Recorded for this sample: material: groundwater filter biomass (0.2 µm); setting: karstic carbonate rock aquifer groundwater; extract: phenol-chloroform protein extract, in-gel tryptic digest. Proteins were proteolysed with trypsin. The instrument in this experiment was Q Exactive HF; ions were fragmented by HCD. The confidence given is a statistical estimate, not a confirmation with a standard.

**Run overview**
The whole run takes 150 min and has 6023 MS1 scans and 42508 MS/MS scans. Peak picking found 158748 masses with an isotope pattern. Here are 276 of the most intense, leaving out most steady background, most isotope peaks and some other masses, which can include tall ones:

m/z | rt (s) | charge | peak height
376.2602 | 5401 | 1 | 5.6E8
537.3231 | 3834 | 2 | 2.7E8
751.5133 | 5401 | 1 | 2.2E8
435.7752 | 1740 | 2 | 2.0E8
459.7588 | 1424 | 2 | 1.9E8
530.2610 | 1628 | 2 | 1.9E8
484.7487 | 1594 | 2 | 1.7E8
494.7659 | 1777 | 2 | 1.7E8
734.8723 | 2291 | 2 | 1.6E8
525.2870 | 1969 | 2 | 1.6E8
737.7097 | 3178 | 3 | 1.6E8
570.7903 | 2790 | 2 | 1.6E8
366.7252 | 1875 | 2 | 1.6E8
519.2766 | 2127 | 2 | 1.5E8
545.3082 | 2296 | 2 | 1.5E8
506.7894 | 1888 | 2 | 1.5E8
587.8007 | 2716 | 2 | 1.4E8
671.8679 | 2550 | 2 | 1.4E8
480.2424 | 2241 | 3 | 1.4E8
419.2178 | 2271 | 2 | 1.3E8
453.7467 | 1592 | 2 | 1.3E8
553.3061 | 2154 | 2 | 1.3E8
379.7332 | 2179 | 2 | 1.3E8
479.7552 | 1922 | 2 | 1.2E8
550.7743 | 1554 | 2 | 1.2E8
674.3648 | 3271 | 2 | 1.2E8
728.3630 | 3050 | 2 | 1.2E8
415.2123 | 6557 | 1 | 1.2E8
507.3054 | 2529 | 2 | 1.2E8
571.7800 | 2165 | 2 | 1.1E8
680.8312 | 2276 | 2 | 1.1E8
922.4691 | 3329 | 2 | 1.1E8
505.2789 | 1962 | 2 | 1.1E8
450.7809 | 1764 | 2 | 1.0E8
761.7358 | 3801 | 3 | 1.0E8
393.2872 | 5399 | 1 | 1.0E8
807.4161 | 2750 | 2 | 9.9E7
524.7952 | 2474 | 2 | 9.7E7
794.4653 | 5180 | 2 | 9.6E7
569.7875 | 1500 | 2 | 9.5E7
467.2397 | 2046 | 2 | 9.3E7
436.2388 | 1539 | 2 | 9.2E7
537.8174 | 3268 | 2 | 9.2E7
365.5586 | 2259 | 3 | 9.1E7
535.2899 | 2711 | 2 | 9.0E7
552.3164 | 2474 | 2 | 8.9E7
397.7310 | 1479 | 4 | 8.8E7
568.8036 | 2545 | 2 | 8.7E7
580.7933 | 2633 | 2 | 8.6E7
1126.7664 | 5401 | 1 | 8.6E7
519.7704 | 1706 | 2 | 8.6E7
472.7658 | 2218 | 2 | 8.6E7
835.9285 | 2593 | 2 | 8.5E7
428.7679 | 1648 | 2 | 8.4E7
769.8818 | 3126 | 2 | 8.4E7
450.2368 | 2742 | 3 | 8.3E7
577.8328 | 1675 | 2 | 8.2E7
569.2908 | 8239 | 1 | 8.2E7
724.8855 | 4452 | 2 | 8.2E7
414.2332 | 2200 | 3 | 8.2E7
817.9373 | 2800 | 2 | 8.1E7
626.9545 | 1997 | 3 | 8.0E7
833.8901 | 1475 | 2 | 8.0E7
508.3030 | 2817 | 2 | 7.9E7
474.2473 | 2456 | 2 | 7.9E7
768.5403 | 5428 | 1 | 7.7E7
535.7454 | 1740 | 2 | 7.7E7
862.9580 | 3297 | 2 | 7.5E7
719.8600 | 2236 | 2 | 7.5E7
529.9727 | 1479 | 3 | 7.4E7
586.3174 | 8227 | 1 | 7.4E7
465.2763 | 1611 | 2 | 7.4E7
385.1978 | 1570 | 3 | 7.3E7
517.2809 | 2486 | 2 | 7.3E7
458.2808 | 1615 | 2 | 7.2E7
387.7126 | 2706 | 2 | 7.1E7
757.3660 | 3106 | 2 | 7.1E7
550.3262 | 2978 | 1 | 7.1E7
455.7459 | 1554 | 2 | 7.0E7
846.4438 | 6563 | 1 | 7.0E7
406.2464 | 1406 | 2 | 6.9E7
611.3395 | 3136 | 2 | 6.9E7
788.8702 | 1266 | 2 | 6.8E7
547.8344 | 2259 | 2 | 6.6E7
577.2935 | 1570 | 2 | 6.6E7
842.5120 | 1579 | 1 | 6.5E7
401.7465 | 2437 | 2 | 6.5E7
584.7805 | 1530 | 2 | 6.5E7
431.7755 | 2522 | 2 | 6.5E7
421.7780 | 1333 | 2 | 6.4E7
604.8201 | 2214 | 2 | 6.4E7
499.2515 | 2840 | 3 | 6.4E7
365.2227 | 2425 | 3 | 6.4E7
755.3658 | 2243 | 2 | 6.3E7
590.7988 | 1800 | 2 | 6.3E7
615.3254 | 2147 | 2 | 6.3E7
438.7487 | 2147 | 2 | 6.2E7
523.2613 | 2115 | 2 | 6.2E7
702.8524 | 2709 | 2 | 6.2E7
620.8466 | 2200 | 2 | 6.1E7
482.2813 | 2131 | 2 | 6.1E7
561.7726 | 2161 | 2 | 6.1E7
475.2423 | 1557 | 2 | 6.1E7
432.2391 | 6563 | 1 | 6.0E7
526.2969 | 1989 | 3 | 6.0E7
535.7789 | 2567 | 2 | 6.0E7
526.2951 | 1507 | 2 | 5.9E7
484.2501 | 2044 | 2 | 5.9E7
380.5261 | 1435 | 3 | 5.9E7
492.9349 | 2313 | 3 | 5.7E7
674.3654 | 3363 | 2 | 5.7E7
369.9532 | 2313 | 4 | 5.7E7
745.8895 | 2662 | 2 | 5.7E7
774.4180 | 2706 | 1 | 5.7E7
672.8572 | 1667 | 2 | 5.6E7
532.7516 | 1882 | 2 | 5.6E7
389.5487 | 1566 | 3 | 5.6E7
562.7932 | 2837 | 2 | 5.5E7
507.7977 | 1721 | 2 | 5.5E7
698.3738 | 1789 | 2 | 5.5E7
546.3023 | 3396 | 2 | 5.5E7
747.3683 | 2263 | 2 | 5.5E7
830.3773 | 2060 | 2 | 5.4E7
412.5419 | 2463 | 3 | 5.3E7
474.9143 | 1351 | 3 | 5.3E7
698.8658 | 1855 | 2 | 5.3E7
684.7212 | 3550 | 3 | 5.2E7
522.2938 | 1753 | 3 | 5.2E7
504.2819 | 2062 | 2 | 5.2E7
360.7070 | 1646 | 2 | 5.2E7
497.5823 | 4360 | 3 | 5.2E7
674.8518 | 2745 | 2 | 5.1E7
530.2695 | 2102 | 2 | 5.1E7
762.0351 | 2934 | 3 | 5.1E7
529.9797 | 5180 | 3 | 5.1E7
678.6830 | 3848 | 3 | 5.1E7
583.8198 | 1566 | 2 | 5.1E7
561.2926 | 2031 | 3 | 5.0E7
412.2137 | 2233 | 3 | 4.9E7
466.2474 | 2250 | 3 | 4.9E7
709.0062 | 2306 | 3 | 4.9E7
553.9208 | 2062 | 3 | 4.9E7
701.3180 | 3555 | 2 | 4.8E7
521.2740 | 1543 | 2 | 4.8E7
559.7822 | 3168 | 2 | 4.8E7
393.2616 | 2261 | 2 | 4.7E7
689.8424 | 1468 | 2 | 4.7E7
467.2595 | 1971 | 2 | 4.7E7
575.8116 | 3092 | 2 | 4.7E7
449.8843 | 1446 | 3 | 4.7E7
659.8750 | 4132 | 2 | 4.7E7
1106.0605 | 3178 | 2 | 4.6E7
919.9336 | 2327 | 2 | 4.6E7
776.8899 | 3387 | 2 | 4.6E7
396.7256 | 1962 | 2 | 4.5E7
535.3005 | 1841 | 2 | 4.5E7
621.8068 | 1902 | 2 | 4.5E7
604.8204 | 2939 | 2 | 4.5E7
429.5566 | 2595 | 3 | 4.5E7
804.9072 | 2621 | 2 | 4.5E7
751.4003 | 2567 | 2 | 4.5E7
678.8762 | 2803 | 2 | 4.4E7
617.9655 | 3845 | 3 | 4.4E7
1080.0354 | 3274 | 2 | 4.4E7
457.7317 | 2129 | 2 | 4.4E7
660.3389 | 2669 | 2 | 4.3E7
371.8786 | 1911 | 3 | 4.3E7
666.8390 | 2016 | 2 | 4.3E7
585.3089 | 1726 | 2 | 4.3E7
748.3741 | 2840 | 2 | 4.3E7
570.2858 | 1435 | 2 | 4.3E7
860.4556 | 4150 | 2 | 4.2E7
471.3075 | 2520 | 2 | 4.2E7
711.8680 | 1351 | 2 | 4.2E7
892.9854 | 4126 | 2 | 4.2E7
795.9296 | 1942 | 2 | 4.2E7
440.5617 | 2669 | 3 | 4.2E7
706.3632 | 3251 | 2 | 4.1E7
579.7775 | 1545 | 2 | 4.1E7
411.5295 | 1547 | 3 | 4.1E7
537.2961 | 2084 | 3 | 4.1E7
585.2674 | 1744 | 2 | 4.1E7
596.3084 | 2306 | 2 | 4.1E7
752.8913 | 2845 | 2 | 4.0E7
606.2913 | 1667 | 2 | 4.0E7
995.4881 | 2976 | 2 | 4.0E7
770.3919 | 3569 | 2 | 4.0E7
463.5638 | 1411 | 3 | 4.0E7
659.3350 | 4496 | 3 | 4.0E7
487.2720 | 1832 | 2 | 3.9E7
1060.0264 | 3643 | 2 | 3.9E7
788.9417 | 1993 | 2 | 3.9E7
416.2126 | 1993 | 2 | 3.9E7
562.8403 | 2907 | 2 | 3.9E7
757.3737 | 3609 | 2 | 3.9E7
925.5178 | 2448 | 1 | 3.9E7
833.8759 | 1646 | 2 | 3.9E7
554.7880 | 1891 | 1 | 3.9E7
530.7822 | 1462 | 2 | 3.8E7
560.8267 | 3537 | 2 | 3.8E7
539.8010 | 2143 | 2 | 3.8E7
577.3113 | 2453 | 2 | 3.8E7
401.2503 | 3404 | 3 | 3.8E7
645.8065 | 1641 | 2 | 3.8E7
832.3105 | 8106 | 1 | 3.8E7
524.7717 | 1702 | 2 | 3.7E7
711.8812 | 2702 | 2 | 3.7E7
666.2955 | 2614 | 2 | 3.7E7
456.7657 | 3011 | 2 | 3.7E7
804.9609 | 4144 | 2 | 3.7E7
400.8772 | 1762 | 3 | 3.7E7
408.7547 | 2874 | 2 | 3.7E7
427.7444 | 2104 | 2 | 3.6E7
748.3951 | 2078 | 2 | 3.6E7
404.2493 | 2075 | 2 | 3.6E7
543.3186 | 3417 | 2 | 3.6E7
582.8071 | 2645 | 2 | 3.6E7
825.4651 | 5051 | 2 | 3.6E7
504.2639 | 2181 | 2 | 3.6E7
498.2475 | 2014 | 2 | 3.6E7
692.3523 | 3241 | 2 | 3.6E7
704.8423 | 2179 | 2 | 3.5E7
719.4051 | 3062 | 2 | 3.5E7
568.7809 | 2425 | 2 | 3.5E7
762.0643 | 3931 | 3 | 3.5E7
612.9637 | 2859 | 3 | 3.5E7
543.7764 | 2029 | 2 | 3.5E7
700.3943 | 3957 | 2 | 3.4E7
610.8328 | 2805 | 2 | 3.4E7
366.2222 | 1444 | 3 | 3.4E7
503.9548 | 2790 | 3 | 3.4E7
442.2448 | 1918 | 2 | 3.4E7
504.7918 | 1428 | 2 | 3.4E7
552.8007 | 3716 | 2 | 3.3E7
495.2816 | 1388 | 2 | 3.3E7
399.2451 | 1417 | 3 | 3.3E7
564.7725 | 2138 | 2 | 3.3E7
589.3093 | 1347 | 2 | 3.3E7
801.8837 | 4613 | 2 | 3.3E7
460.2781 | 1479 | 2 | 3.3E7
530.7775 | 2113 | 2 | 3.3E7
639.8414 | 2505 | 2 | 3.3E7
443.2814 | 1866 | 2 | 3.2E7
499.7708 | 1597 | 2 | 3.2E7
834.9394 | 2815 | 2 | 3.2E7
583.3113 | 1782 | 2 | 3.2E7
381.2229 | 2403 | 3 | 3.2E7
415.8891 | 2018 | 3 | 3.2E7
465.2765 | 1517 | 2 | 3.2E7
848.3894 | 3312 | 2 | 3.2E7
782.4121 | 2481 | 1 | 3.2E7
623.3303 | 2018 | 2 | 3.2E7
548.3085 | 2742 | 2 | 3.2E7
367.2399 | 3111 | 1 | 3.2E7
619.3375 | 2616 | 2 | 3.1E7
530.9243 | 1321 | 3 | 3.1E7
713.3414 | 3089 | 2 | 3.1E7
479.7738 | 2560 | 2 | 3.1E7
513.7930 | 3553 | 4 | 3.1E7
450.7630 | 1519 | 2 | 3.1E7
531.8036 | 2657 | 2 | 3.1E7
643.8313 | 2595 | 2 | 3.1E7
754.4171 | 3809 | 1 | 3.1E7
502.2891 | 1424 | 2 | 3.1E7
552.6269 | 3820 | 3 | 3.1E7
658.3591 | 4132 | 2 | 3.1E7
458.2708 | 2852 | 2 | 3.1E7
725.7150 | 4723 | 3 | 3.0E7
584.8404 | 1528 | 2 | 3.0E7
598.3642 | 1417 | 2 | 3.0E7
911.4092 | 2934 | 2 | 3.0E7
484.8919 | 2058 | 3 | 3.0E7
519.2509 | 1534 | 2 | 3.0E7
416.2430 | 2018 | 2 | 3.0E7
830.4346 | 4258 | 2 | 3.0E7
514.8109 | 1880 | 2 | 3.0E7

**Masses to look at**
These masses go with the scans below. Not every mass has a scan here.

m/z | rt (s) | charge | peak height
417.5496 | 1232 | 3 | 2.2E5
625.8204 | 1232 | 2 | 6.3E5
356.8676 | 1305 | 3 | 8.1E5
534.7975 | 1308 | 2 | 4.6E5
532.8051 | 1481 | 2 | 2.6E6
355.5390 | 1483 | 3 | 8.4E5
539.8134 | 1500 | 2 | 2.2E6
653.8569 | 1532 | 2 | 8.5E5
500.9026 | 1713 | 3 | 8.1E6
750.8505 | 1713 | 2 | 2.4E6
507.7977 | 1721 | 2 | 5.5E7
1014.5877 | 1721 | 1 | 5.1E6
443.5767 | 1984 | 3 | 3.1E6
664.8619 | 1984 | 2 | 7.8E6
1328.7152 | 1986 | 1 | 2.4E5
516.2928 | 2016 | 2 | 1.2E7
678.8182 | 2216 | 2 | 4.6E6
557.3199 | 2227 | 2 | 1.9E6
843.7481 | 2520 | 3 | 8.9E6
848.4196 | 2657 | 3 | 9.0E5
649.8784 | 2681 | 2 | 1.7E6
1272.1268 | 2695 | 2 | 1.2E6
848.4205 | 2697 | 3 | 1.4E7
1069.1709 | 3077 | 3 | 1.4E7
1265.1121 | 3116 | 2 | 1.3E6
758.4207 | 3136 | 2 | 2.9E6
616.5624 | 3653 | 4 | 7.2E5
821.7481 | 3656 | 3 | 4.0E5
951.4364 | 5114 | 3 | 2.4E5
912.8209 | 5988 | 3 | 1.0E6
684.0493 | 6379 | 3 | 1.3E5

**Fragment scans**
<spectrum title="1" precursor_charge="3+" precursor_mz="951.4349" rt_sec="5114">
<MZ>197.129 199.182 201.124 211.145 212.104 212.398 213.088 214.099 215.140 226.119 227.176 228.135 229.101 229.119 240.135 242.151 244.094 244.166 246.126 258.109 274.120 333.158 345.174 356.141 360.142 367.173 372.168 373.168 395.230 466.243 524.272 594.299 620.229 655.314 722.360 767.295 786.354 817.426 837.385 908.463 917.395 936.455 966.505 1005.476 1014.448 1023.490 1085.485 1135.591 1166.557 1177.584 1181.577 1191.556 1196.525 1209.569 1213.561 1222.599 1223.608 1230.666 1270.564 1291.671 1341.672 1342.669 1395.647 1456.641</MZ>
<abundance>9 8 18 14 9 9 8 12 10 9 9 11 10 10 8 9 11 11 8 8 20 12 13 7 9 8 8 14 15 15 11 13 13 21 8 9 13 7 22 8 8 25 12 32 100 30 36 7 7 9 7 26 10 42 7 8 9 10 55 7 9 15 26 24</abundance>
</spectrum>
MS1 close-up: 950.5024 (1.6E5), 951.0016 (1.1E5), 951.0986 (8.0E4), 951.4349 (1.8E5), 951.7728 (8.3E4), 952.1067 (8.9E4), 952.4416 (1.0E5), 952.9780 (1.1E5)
Proposed peptide: GTAHVQQDVSWWWGQAPMMMEFTK as its M+1 isotope - very high, 99%
Peak annotations: b3-H2O at 212.104 | int. VQ at 228.135 | int. PM at 229.101 | int. QD at 244.094 | int. SW-CO at 246.126 | int. SW at 274.120 | int. WW-CO at 345.174 | int. PMM at 360.142 | b4 at 367.173 | int. WGQ at 372.168 | int. WW at 373.168 | y3 at 395.230 | b5 at 466.243 | y4 at 524.272 | b6 at 594.299 | int. PMMME at 620.229 | y5 at 655.314 | b7 at 722.360 | int. PMMMEF at 767.295 | y6 at 786.354 | b8 at 837.385 | a9 at 908.463 | y7 at 917.395 | b9 at 936.455 | b10-H2O at 1005.476 | y8 at 1014.448 | b10 at 1023.490 | y9 at 1085.485 | a11 at 1181.577 | b11-H2O at 1191.556 | y10-NH3 at 1196.525 | b11 at 1209.569 | y11 at 1270.564 | b12 at 1395.647 | y12 at 1456.641

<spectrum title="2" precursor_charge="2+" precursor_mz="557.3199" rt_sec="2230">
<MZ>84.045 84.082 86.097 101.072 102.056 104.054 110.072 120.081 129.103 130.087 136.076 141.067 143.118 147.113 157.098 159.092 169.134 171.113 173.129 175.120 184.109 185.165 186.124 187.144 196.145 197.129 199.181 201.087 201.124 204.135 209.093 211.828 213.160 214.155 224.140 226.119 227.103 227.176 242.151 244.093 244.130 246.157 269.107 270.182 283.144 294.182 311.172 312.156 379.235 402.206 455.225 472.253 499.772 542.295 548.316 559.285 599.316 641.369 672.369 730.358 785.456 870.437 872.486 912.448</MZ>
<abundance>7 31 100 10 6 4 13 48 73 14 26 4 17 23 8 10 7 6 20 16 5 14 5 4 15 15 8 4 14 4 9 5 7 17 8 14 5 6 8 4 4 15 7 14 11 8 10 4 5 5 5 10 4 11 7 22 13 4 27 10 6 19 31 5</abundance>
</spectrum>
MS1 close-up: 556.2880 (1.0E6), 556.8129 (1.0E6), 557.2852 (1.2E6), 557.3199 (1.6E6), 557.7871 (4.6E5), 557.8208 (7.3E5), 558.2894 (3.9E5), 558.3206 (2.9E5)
Proposed peptide: GVLLMGPPGSGK as its M+1 isotope - moderate, 80% / another sequence or form - very low, 20%
Peak annotations: immonium K-NH3 at 84.082 | immonium L/I at 86.097 | immonium M at 104.054 | a2 at 129.103 | y1-NH3 at 130.087 | y1 at 147.113 | b2 at 157.098 | y2-H2O at 186.124 | y2 at 204.135 | b3 at 270.182 | y6 at 542.295 | y7 at 599.316 | y8 at 730.358

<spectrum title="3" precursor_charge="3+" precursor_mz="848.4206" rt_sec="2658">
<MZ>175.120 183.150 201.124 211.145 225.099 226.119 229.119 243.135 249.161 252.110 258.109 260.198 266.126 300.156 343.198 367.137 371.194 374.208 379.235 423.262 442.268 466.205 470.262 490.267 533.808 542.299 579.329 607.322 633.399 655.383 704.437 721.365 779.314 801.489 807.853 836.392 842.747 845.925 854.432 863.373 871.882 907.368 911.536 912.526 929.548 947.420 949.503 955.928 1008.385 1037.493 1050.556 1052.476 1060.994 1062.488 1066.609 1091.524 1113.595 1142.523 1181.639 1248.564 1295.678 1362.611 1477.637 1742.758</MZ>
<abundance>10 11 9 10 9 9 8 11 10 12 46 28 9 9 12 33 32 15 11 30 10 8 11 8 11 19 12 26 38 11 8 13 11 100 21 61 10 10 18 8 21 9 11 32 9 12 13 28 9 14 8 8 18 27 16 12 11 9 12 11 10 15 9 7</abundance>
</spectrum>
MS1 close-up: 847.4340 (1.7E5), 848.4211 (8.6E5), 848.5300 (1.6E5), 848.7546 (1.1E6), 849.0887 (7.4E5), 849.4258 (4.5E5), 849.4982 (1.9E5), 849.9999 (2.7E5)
Proposed peptide: unidentified

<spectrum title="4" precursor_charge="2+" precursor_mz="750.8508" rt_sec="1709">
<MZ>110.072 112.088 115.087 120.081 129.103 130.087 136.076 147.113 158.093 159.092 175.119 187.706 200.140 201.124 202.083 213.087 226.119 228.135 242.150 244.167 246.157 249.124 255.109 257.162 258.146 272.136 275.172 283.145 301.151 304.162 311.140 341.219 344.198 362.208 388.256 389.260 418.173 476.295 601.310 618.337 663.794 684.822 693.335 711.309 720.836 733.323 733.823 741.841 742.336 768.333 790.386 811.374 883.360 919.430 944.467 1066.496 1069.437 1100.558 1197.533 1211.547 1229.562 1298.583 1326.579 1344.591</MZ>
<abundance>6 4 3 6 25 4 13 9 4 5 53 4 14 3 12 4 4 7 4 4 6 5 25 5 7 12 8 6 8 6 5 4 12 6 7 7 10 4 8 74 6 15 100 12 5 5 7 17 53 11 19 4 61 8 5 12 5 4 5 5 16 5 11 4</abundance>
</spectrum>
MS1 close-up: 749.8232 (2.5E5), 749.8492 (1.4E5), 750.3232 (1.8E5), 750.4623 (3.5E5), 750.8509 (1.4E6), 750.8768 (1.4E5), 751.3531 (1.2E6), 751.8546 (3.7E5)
Proposed peptide: DRYFEGDWKER - very high, 99%
Peak annotations: immonium R-NH3 at 112.088 | immonium F at 120.081 | immonium Y at 136.076 | y1-NH3 at 158.093 | immonium W at 159.092 | y1 at 175.119 | b2-NH3 at 255.109 | int. KE at 258.146 | b2 at 272.136 | int. YF-CO at 283.145 | y2 at 304.162 | int. YF at 311.140 | b3-NH3 at 418.173 | y4-NH3 at 601.310 | y4 at 618.337 | b10++ at 663.794 | y10-NH3++ at 684.822 | y10++ at 693.335 | b5 at 711.309 | prec-H2O++ at 741.841 | prec-NH3++ at 742.336 | b6 at 768.333 | y6 at 790.386 | b7 at 883.360 | y7 at 919.430 | y8 at 1066.496 | b8 at 1069.437 | b9 at 1197.533 | y9-H2O at 1211.547 | y9 at 1229.562 | a10 at 1298.583 | b10 at 1326.579

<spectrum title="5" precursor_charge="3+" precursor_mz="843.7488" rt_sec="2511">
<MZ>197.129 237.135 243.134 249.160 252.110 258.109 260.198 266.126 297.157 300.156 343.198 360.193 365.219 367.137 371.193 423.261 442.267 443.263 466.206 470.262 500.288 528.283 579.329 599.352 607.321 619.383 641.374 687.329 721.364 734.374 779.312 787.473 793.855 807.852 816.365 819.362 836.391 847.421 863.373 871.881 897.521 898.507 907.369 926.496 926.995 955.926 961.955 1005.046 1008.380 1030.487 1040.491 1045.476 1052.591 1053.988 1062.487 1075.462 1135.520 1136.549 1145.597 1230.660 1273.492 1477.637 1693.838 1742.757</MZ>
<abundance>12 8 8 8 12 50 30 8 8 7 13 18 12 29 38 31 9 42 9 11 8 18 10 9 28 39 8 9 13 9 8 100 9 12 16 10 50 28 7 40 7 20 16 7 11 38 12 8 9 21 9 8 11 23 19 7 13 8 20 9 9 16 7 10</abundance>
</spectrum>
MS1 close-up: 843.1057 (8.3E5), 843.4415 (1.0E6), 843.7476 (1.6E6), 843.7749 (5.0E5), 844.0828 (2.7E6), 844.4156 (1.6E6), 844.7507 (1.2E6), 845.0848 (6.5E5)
Proposed peptide: no reliable match

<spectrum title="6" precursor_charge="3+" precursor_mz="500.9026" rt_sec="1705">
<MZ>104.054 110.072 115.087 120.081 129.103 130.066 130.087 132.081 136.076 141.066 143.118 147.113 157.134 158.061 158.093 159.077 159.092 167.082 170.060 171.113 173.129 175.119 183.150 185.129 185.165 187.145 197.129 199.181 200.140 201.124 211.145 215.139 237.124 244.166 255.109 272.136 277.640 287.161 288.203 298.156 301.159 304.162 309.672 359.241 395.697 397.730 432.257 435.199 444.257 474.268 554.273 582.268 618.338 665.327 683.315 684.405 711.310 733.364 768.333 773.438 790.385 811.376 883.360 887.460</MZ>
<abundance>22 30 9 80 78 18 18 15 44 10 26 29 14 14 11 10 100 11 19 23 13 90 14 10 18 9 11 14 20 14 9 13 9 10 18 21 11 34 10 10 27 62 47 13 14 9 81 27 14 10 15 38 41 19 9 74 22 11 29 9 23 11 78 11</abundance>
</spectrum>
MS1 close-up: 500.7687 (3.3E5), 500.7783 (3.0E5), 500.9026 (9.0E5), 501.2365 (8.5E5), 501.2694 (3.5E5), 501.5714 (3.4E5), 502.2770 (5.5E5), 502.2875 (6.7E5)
The same neutral mass as scan 4, in a different charge state and at about the same time. Shared peaks include that scan's b2, b5, b6, b7, y1, y2, y4 and y6.
Proposed peptide: DRYFEGDWKER - very high, 99%
Peak annotations: immonium F at 120.081 | immonium Y at 136.076 | y1-NH3 at 158.093 | immonium W at 159.092 | y1 at 175.119 | b2-NH3 at 255.109 | b2 at 272.136 | y4-NH3++ at 301.159 | y2 at 304.162 | y4++ at 309.672 | y6++ at 395.697 | y3 at 432.257 | b3 at 435.199 | a4 at 554.273 | b4 at 582.268 | y4 at 618.338 | a5 at 683.315 | b5 at 711.310 | y5 at 733.364 | b6 at 768.333 | y6 at 790.385 | b7 at 883.360

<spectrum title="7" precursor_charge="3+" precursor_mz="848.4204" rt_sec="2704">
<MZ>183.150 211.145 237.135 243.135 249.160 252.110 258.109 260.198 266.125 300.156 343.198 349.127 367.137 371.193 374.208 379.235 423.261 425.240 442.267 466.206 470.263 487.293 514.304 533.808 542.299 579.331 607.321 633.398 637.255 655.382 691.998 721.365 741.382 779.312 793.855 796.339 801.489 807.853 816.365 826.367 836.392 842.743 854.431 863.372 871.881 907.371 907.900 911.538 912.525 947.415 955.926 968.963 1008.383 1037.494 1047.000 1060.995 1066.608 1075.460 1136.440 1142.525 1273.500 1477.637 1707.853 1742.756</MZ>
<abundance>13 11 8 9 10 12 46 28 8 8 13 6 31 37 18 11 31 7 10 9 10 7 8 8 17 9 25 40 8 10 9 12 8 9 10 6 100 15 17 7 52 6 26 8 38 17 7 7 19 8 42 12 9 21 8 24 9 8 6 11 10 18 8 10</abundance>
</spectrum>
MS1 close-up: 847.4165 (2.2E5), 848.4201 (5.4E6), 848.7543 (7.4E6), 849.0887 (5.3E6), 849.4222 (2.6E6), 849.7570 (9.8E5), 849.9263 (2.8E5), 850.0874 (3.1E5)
Proposed peptide: none found

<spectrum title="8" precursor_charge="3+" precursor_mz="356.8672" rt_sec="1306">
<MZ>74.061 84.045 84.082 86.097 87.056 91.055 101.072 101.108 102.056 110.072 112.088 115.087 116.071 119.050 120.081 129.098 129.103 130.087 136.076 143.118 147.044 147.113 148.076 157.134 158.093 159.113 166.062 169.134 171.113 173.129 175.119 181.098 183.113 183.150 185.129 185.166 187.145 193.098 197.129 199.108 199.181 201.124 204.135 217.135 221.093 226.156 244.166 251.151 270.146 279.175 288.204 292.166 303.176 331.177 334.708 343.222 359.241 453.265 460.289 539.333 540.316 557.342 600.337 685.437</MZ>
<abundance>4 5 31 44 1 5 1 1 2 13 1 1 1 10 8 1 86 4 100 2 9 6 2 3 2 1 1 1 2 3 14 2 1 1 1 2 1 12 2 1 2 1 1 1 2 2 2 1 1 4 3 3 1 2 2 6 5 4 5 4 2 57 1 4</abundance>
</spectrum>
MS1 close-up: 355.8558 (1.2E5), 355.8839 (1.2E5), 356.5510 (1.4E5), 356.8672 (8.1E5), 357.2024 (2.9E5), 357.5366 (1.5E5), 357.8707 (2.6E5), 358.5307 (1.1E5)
Proposed peptide: YGYKPTAIR - very high, 99%
Peak annotations: immonium T at 74.061 | immonium K-NH3 at 84.082 | immonium L/I at 86.097 | immonium K at 101.108 | immonium R-NH3 at 112.088 | immonium Y at 136.076 | int. AI-CO at 157.134 | y1-NH3 at 158.093 | int. PT-CO at 171.113 | y1 at 175.119 | int. PT-H2O at 181.098 | int. AI at 185.129 | a2 at 193.098 | int. PT at 199.108 | b2 at 221.093 | int. KP at 226.156 | int. PTA at 270.146 | y5++ at 279.175 | y2 at 288.204 | int. YK at 292.166 | y6-NH3++ at 334.708 | y6++ at 343.222 | y3 at 359.241 | y8++ at 453.265 | y4 at 460.289 | y5-H2O at 539.333 | y5-NH3 at 540.316 | y5 at 557.342 | y6 at 685.437

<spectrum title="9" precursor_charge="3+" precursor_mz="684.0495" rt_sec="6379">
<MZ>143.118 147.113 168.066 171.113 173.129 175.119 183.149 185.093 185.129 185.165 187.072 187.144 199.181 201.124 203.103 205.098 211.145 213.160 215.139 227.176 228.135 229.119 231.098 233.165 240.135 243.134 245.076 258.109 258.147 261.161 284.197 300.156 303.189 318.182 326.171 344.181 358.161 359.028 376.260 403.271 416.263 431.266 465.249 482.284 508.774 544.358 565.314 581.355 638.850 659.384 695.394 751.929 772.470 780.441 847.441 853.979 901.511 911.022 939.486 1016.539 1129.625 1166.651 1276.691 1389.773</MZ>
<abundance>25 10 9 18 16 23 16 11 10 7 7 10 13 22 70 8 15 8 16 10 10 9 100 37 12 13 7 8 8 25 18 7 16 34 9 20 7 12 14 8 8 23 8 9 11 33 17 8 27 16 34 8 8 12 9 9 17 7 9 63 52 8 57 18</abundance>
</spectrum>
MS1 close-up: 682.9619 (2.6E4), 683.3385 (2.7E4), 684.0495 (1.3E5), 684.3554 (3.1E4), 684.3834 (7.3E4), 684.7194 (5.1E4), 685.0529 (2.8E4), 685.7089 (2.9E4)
Proposed peptide: TELFGIIFIDEIDKIAGR - very high, 99%
Peak annotations: int. GI-CO at 143.118 | int. GI at 171.113 | y1 at 175.119 | int. IA at 185.129 | int. II-CO at 199.181 | int. ID-CO at 201.124 | a2 at 203.103 | int. FG at 205.098 | int. EL-CO at 215.139 | int. II at 227.176 | int. ID at 229.119 | b2 at 231.098 | int. LF-CO at 233.165 | int. EL at 243.134 | int. DE at 245.076 | int. LF at 261.161 | int. GII at 284.197 | int. LFG at 318.182 | b3-H2O at 326.171 | b3 at 344.181 | int. IDE at 358.161 | y4 at 416.263 | int. LFGI at 431.266 | y9++ at 508.774 | y5 at 544.358 | y10++ at 565.314 | y11++ at 638.850 | y6 at 659.384 | y12++ at 695.394 | y13++ at 751.929 | y7 at 772.470 | y14++ at 780.441 | y15++ at 853.979 | y8 at 901.511 | y9 at 1016.539 | y10 at 1129.625 | y11 at 1276.691 | y12 at 1389.773

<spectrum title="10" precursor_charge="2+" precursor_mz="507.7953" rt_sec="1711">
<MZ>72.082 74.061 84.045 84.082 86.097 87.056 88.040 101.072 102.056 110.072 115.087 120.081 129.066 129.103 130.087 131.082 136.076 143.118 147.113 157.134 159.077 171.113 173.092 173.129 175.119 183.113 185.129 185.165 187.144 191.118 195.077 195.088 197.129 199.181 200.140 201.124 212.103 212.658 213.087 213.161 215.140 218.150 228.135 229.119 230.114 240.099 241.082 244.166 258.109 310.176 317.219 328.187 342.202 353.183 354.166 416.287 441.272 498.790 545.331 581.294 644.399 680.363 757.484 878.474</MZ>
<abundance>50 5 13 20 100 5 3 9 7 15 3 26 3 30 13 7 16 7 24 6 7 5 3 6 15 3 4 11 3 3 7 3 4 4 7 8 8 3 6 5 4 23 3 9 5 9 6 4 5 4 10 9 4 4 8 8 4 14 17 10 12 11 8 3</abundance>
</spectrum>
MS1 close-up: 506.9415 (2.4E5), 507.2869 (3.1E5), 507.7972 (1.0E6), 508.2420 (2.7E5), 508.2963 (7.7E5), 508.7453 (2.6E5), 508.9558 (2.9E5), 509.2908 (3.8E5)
Proposed peptide: QELVEVVAK - high, 90%
Peak annotations: immonium V at 72.082 | immonium E-H2O at 84.045 | immonium K-NH3 at 84.082 | immonium L/I at 86.097 | a1 at 101.072 | immonium E at 102.056 | y1-H2O at 129.103 | y1-NH3 at 130.087 | int. VA-CO at 143.118 | y1 at 147.113 | int. VA at 171.113 | int. LV-CO at 185.165 | y2-H2O at 200.140 | y2-NH3 at 201.124 | int. LV at 213.161 | y2 at 218.150 | int. VE at 229.119 | a2 at 230.114 | b2-H2O at 240.099 | b2-NH3 at 241.082 | b2 at 258.109 | int. VEV-H2O at 310.176 | y3 at 317.219 | int. VEV at 328.187 | int. ELV at 342.202 | b3-H2O at 353.183 | b3-NH3 at 354.166 | y4 at 416.287 | int. LVEV at 441.272 | prec-H2O++ at 498.790 | y5 at 545.331 | b5-H2O at 581.294 | y6 at 644.399 | b6-H2O at 680.363 | y7 at 757.484

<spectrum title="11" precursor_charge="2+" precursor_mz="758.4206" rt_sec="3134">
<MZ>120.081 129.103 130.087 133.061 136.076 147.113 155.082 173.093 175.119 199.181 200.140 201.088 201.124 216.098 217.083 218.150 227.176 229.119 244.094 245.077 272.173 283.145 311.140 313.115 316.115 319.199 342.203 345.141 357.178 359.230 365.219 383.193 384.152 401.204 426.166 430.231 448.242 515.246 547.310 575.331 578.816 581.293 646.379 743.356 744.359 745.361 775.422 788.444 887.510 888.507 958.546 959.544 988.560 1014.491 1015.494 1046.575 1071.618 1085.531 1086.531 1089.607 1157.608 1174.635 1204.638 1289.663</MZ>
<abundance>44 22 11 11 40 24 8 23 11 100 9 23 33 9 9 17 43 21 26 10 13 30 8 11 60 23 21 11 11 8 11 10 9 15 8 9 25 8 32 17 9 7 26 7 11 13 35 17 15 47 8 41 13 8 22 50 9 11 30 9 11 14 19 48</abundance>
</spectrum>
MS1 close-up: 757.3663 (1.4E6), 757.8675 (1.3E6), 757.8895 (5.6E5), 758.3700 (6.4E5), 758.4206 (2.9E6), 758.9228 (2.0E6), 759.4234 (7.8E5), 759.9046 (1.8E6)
Proposed peptide: ILDQSALEVVETAK - very high, 99%
Peak annotations: y1-H2O at 129.103 | y1-NH3 at 130.087 | y1 at 147.113 | int. TA-H2O at 155.082 | int. TA at 173.093 | a2 at 199.181 | y2-H2O at 200.140 | y2-NH3 at 201.124 | int. QS at 216.098 | y2 at 218.150 | b2 at 227.176 | int. LD at 229.119 | int. DQ at 244.094 | y3 at 319.199 | b3 at 342.203 | int. LDQ at 357.178 | int. SALE at 401.204 | y4-H2O at 430.231 | y4 at 448.242 | y5 at 547.310 | y11-H2O++ at 578.816 | y6 at 646.379 | y7 at 775.422 | y8 at 888.507 | y9 at 959.544 | y10 at 1046.575 | y11-NH3 at 1157.608 | y11 at 1174.635 | y12 at 1289.663

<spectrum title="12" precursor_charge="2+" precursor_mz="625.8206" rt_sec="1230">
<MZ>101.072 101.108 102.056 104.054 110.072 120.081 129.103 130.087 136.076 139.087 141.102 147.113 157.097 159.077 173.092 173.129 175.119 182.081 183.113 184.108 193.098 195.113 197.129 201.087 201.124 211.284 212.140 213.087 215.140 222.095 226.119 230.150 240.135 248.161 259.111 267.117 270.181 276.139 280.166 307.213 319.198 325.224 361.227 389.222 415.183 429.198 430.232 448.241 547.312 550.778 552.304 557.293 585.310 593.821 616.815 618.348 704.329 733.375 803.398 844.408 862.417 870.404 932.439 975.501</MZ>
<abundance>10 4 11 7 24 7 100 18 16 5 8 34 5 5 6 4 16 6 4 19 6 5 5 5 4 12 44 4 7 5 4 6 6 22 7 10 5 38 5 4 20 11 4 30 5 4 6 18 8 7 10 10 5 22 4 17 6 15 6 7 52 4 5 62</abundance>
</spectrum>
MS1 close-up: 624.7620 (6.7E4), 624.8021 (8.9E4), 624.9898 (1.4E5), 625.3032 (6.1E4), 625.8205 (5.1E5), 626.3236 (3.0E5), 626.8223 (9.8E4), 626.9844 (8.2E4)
Proposed peptide: M[Oxidation]KIEDAVEATK - very high, 99%
Peak annotations: immonium K at 101.108 | immonium E at 102.056 | immonium M at 104.054 | y1-H2O at 129.103 | y1-NH3 at 130.087 | y1 at 147.113 | int. AT at 173.092 | int. EA at 201.087 | b2-CH4SO at 212.140 | y2-H2O at 230.150 | y2 at 248.161 | b2-NH3 at 259.111 | b2 at 276.139 | y3 at 319.198 | b3-CH4SO at 325.224 | a3 at 361.227 | b3 at 389.222 | int. EDAV at 415.183 | int. IEDA at 429.198 | y4-H2O at 430.232 | y4 at 448.241 | y5 at 547.312 | y10++ at 552.304 | prec-CH4SO++ at 593.821 | prec-H2O++ at 616.815 | y6 at 618.348 | b6 at 704.329 | y7 at 733.375 | b7 at 803.398 | y8-H2O at 844.408 | y8 at 862.417 | b8 at 932.439 | y9 at 975.501

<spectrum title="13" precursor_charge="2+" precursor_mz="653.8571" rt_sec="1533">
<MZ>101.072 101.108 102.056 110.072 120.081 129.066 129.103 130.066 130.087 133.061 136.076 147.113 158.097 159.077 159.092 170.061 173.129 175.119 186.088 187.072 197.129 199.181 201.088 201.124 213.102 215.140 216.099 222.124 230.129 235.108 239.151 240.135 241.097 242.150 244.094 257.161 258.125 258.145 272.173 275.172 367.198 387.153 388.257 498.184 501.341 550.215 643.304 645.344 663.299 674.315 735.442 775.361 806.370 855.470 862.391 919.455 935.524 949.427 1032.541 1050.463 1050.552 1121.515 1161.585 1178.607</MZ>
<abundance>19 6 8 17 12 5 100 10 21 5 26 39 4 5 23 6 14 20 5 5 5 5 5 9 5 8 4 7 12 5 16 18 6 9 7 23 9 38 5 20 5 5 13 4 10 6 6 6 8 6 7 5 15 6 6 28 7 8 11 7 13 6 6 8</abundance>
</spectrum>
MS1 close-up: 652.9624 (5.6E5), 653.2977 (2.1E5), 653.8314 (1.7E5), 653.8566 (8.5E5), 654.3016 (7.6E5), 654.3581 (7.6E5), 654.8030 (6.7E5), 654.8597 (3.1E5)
Proposed peptide: none found

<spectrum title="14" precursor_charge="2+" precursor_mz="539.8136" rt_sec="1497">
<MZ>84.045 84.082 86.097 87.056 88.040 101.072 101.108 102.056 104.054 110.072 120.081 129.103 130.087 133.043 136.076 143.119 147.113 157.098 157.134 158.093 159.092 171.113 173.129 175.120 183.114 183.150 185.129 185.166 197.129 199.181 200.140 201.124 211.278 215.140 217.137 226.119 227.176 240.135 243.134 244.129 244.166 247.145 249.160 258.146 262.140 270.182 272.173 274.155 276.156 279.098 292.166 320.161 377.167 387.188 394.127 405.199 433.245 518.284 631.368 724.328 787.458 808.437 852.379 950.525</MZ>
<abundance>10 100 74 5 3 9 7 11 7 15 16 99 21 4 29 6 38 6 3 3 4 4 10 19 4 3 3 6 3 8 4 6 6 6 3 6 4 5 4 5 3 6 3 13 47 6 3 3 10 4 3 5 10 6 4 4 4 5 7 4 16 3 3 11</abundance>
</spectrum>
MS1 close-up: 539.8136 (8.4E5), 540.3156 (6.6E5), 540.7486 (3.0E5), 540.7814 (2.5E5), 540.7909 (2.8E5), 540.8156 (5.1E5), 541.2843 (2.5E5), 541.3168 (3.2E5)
Proposed peptide: unassigned

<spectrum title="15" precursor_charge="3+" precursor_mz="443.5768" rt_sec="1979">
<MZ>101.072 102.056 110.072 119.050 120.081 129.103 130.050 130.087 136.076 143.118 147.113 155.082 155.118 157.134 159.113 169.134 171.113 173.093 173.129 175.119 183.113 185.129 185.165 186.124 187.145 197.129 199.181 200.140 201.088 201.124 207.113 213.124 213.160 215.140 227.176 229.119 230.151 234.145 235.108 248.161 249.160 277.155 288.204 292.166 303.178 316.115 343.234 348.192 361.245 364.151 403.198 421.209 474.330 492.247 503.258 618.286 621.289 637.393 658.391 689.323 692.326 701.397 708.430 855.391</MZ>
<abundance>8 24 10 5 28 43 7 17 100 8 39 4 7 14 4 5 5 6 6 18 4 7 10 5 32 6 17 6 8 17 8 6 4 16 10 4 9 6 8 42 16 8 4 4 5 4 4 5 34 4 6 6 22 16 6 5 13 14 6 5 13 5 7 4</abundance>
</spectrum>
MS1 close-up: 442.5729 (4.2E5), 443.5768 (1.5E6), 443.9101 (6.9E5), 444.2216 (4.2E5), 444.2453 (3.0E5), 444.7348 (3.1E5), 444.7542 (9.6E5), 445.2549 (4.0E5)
Proposed peptide: KYEAEAYILTK - very high, 99%
Peak annotations: immonium E at 102.056 | y1-H2O at 129.103 | y1-NH3 at 130.087 | immonium Y at 136.076 | y1 at 147.113 | int. EA-CO at 173.093 | int. LT-CO at 187.145 | int. LT-H2O at 197.129 | int. IL-CO at 199.181 | int. EA at 201.088 | int. AY-CO at 207.113 | int. LT at 215.140 | int. IL at 227.176 | y2-H2O at 230.151 | int. AY at 235.108 | y2 at 248.161 | int. YI-CO at 249.160 | int. YI at 277.155 | b2 at 292.166 | y3-H2O at 343.234 | int. AYI at 348.192 | y3 at 361.245 | int. YEA at 364.151 | b3-H2O at 403.198 | b3 at 421.209 | y4 at 474.330 | b4 at 492.247 | b5 at 621.289 | y5 at 637.393 | b6 at 692.326 | y6 at 708.430 | b7 at 855.391

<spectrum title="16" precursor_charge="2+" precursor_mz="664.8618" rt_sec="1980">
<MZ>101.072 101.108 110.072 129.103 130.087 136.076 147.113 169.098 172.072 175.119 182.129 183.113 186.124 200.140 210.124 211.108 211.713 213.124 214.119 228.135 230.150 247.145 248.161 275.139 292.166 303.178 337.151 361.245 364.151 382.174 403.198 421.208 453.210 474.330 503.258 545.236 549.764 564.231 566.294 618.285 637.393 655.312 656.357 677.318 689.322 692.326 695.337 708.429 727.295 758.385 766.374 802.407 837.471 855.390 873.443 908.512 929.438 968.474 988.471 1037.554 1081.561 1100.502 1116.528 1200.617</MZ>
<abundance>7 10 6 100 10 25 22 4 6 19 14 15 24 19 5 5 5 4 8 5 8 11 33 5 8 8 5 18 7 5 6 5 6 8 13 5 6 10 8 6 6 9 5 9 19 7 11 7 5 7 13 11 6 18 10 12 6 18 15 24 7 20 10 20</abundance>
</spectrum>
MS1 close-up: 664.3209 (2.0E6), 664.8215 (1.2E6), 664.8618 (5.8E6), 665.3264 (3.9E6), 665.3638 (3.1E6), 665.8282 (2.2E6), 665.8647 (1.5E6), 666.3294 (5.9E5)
The same neutral mass as scan 15, at another charge and at about the same time. Recurring here: scan 15's b6, b7, y1, y2, y3, y4, y5 and y6.
Proposed peptide: KYEAEAYILTK - very high, 99%
Peak annotations: a1 at 101.108 | y1-H2O at 129.103 | y1-NH3 at 130.087 | immonium Y at 136.076 | y1 at 147.113 | y2-H2O at 230.150 | y2 at 248.161 | b2-NH3 at 275.139 | b2 at 292.166 | y3 at 361.245 | int. YEA at 364.151 | b3-H2O at 403.198 | b3 at 421.208 | y4 at 474.330 | y5 at 637.393 | b6 at 692.326 | y6 at 708.429 | y7 at 837.471 | b7 at 855.390 | y8 at 908.512 | b8 at 968.474 | y9 at 1037.554 | b9 at 1081.561 | y10 at 1200.617

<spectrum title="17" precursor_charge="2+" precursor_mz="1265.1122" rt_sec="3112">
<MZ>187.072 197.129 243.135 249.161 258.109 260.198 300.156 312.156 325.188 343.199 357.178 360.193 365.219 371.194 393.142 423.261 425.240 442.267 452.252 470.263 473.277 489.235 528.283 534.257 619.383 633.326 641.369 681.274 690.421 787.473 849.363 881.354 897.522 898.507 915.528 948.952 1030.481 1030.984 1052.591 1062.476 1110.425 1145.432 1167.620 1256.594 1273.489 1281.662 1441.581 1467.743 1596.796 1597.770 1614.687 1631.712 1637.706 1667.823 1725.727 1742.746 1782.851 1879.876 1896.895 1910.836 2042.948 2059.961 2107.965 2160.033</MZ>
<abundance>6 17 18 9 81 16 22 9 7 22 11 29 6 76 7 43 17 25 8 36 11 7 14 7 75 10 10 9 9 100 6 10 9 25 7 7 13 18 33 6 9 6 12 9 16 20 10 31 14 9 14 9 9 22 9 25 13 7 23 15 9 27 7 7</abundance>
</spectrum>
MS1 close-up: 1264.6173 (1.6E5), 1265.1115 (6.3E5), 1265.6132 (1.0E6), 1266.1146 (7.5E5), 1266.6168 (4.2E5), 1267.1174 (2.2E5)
Proposed peptide: unknown

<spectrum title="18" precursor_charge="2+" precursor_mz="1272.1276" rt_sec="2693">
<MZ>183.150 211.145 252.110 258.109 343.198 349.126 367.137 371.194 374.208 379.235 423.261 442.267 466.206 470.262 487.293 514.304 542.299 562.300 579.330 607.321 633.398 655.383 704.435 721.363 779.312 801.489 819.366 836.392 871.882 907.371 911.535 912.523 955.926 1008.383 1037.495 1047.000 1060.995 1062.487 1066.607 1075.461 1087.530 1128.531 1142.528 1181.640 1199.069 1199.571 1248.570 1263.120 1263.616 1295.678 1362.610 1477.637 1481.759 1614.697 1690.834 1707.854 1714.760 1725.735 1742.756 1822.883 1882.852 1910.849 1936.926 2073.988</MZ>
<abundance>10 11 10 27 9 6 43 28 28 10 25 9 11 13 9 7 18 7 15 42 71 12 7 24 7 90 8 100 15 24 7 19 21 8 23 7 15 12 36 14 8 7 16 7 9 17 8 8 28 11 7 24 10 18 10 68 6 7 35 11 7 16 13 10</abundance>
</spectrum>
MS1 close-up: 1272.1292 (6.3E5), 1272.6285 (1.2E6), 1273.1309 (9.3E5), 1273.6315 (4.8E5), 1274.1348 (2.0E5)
Proposed peptide: unassigned

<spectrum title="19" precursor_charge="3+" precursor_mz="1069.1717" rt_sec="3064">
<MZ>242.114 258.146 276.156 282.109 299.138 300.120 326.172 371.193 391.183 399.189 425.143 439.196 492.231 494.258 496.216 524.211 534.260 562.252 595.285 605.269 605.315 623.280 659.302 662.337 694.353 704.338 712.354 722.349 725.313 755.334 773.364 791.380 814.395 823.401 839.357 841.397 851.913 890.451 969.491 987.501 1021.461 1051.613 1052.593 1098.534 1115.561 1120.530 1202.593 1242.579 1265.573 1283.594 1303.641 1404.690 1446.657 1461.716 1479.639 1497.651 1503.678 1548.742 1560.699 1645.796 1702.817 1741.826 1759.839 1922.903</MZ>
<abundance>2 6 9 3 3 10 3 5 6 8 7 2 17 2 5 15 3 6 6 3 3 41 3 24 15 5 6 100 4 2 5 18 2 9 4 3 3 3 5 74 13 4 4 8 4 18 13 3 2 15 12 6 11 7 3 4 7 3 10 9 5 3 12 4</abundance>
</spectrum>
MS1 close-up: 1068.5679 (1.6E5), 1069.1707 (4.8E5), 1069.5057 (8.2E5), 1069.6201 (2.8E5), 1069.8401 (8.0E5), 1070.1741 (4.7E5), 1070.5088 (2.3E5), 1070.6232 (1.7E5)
Proposed peptide: HGDDVVVPSDVYYGGPSGTTSQPVEGLTDEK - very high, 99%
Peak annotations: int. GPS at 242.114 | y2-H2O at 258.146 | y2 at 276.156 | int. PSD-H2O at 282.109 | int. GGPS at 299.138 | int. PSD at 300.120 | int. PVE at 326.172 | y3 at 391.183 | int. VPSD at 399.189 | b4 at 425.143 | y4 at 492.231 | y9++ at 494.258 | a5 at 496.216 | b5 at 524.211 | int. PSDVY at 562.252 | a6 at 595.285 | b6-H2O at 605.269 | y5 at 605.315 | b6 at 623.280 | y6 at 662.337 | a7 at 694.353 | b7-H2O at 704.338 | b7 at 722.349 | int. PSDVYY at 725.313 | y7-H2O at 773.364 | y7 at 791.380 | y16-H2O++ at 814.395 | y16++ at 823.401 | y17++ at 851.913 | y8 at 890.451 | y9-H2O at 969.491 | y9 at 987.501 | b10 at 1021.461 | y10-NH3 at 1098.534 | y10 at 1115.561 | b11 at 1120.530 | y11 at 1202.593 | y24++ at 1242.579 | b12-H2O at 1265.573 | b12 at 1283.594 | y12 at 1303.641 | y13 at 1404.690 | b13 at 1446.657 | y14 at 1461.716 | b14 at 1503.678 | y15 at 1548.742 | b15 at 1560.699 | y16 at 1645.796 | y17 at 1702.817 | y18-H2O at 1741.826 | y18 at 1759.839 | y19 at 1922.903

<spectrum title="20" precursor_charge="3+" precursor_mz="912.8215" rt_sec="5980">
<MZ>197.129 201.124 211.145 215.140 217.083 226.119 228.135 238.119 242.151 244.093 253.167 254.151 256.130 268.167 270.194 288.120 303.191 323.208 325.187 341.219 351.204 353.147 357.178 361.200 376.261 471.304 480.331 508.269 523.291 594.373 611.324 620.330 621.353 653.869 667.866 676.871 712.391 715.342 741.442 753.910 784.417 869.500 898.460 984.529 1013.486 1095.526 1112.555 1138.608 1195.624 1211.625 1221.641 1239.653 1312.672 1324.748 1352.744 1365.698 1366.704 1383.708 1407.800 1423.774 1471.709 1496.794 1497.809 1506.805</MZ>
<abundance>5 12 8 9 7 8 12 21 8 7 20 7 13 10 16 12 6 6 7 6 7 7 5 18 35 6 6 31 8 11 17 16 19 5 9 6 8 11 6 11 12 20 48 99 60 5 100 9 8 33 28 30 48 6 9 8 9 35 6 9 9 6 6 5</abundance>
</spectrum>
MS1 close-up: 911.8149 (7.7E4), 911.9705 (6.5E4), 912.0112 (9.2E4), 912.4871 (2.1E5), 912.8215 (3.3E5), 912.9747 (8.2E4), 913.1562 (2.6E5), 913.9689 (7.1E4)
Proposed peptide: LRPINFQDPGTIATVVDNYLFWR as its M+1 isotope - very high, 99%
Peak annotations: int. TI-H2O at 197.129 | int. TV at 201.124 | int. PI at 211.145 | int. TI at 215.140 | int. IN at 228.135 | int. PGT-H2O at 238.119 | int. QD at 244.093 | b2-NH3 at 253.167 | int. PGT at 256.130 | b2 at 270.194 | int. PIN at 325.187 | y2 at 361.200 | b4 at 480.331 | y3 at 508.269 | b5 at 594.373 | b11-H2O++ at 611.324 | b11++ at 620.330 | y4 at 621.353 | b12-H2O++ at 667.866 | b12++ at 676.871 | b13++ at 712.391 | int. PINFQD at 715.342 | b6 at 741.442 | b14-H2O++ at 753.910 | y5 at 784.417 | b7 at 869.500 | y6 at 898.460 | b8 at 984.529 | y7 at 1013.486 | y8-NH3 at 1095.526 | y8 at 1112.555 | b10 at 1138.608 | y9 at 1211.625 | b11-H2O at 1221.641 | b11 at 1239.653 | y10 at 1312.672 | a12 at 1324.748 | b12 at 1352.744 | y11-H2O at 1365.698 | y11-H2O isotope at 1366.704 | y11 at 1383.708 | b13 at 1423.774 | y12 at 1496.794 | y12 isotope at 1497.809 | b14-H2O at 1506.805

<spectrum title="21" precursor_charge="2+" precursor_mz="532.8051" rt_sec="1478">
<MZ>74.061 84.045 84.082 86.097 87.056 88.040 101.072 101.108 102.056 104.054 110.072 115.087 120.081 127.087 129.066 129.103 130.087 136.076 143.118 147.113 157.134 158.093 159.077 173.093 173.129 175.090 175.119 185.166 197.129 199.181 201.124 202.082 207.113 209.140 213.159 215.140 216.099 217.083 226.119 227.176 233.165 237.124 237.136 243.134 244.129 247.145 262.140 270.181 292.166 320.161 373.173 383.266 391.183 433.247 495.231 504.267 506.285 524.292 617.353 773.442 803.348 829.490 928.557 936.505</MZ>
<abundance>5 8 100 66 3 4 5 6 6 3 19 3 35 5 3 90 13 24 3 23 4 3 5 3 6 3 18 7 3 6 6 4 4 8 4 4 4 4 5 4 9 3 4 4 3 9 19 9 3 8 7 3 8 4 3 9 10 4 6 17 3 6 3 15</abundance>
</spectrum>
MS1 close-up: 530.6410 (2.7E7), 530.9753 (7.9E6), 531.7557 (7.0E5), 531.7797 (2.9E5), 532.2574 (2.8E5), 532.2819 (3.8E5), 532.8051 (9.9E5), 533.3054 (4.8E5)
Proposed peptide: KYGVLLEDK - very high, 99%
Peak annotations: immonium E-H2O at 84.045 | immonium K-NH3 at 84.082 | immonium L/I at 86.097 | immonium D at 88.040 | a1 at 101.108 | immonium E at 102.056 | y1-H2O at 129.103 | y1-NH3 at 130.087 | immonium Y at 136.076 | y1 at 147.113 | y2-H2O at 244.129 | y2 at 262.140 | int. GVL at 270.181 | b2 at 292.166 | int. YGV at 320.161 | y3-H2O at 373.173 | int. GVLL at 383.266 | y3 at 391.183 | int. YGVL at 433.247 | y4 at 504.267 | prec-NH3++ at 524.292 | y5 at 617.353 | y7 at 773.442 | y8 at 936.505

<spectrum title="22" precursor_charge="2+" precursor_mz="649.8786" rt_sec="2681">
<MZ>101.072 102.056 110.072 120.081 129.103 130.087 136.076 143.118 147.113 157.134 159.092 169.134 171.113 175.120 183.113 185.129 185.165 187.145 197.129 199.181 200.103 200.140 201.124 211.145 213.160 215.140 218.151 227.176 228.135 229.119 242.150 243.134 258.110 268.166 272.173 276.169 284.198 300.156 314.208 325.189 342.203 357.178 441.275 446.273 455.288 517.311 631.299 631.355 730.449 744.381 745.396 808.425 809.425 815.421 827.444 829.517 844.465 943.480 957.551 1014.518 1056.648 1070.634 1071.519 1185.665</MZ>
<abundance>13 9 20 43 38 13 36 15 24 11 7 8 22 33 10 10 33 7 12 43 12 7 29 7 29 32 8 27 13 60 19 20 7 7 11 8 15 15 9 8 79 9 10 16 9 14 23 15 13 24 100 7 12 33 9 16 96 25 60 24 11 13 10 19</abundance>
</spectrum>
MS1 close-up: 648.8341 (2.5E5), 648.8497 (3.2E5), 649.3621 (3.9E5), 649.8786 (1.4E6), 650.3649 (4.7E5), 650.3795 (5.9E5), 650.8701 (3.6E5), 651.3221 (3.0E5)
Proposed peptide: IDLLVNNAGITR - moderate, 75% / another sequence or form - very low, 25%
Peak annotations: int. GI-CO at 143.118 | int. GI at 171.113 | y1 at 175.120 | int. LV-CO at 185.165 | int. IT-CO at 187.145 | int. IT-H2O at 197.129 | int. LL-CO at 199.181 | a2 at 201.124 | int. LV at 213.160 | int. IT at 215.140 | int. LL at 227.176 | b2 at 229.119 | int. AGI at 242.150 | y2 at 276.169 | a3 at 314.208 | b3 at 342.203 | int. DLLV at 441.275 | y4 at 446.273 | b4 at 455.288 | y5 at 517.311 | y6 at 631.355 | y7 at 745.396 | y8-NH3 at 827.444 | y8 at 844.465 | y9 at 957.551 | y10 at 1070.634 | y11 at 1185.665

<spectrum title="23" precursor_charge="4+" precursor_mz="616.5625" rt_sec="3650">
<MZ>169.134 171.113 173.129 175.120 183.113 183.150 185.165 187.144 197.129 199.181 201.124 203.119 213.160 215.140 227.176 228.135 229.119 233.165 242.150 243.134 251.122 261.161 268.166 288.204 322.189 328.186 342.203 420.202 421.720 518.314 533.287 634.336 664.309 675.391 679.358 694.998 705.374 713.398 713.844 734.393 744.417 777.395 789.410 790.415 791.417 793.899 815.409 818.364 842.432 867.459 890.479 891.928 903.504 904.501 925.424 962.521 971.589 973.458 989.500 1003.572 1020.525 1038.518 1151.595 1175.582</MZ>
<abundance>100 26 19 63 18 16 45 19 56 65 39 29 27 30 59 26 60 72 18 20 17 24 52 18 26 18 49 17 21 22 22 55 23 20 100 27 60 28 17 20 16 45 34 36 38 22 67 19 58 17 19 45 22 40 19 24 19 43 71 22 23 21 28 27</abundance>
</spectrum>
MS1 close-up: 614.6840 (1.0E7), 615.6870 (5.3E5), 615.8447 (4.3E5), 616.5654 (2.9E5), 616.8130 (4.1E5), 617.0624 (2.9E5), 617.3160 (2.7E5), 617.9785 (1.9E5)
Proposed peptide: PVAIHYGEGINHWFHATLMNR - very high, 99%
Peak annotations: a2 at 169.134 | y1 at 175.120 | b2 at 197.129 | b3 at 268.166 | int. AIH at 322.189 | y3 at 420.202 | y7++ at 421.720 | b5 at 518.314 | y4 at 533.287 | y5 at 634.336 | y17+++ at 694.998 | y6 at 705.374 | y11++ at 713.844 | y7 at 842.432 | y15++ at 891.928 | y16++ at 973.458 | y8 at 989.500 | b11 at 1151.595 | y9 at 1175.582

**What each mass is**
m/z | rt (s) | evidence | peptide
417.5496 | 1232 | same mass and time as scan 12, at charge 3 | M[Oxidation]KIEDAVEATK
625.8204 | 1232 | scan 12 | M[Oxidation]KIEDAVEATK
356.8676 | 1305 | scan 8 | YGYKPTAIR
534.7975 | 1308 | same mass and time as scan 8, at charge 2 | YGYKPTAIR
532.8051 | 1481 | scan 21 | KYGVLLEDK
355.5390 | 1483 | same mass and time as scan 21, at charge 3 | KYGVLLEDK
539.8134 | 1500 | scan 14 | no label
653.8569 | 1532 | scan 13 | no label
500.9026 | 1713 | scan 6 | DRYFEGDWKER
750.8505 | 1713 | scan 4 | DRYFEGDWKER
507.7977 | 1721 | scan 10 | QELVEVVAK
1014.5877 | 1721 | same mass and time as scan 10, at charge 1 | QELVEVVAK
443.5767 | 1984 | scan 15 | KYEAEAYILTK
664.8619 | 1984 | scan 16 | KYEAEAYILTK
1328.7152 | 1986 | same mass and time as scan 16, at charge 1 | KYEAEAYILTK
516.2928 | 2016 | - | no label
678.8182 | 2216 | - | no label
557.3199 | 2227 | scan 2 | GVLLMGPPGSGK as its M+1 isotope (uncertain)
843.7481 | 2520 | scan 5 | no label
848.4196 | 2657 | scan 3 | no label
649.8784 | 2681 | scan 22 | IDLLVNNAGITR (uncertain)
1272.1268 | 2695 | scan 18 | no label
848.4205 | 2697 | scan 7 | no label
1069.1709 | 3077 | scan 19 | HGDDVVVPSDVYYGGPSGTTSQPVEGLTDEK
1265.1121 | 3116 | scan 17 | no label
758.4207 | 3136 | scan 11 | ILDQSALEVVETAK
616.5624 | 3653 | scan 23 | PVAIHYGEGINHWFHATLMNR
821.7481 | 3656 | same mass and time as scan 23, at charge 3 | PVAIHYGEGINHWFHATLMNR
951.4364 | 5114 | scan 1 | GTAHVQQDVSWWWGQAPMMMEFTK as its M+1 isotope
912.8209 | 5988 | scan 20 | LRPINFQDPGTIATVVDNYLFWR as its M+1 isotope
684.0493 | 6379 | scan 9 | TELFGIIFIDEIDKIAGR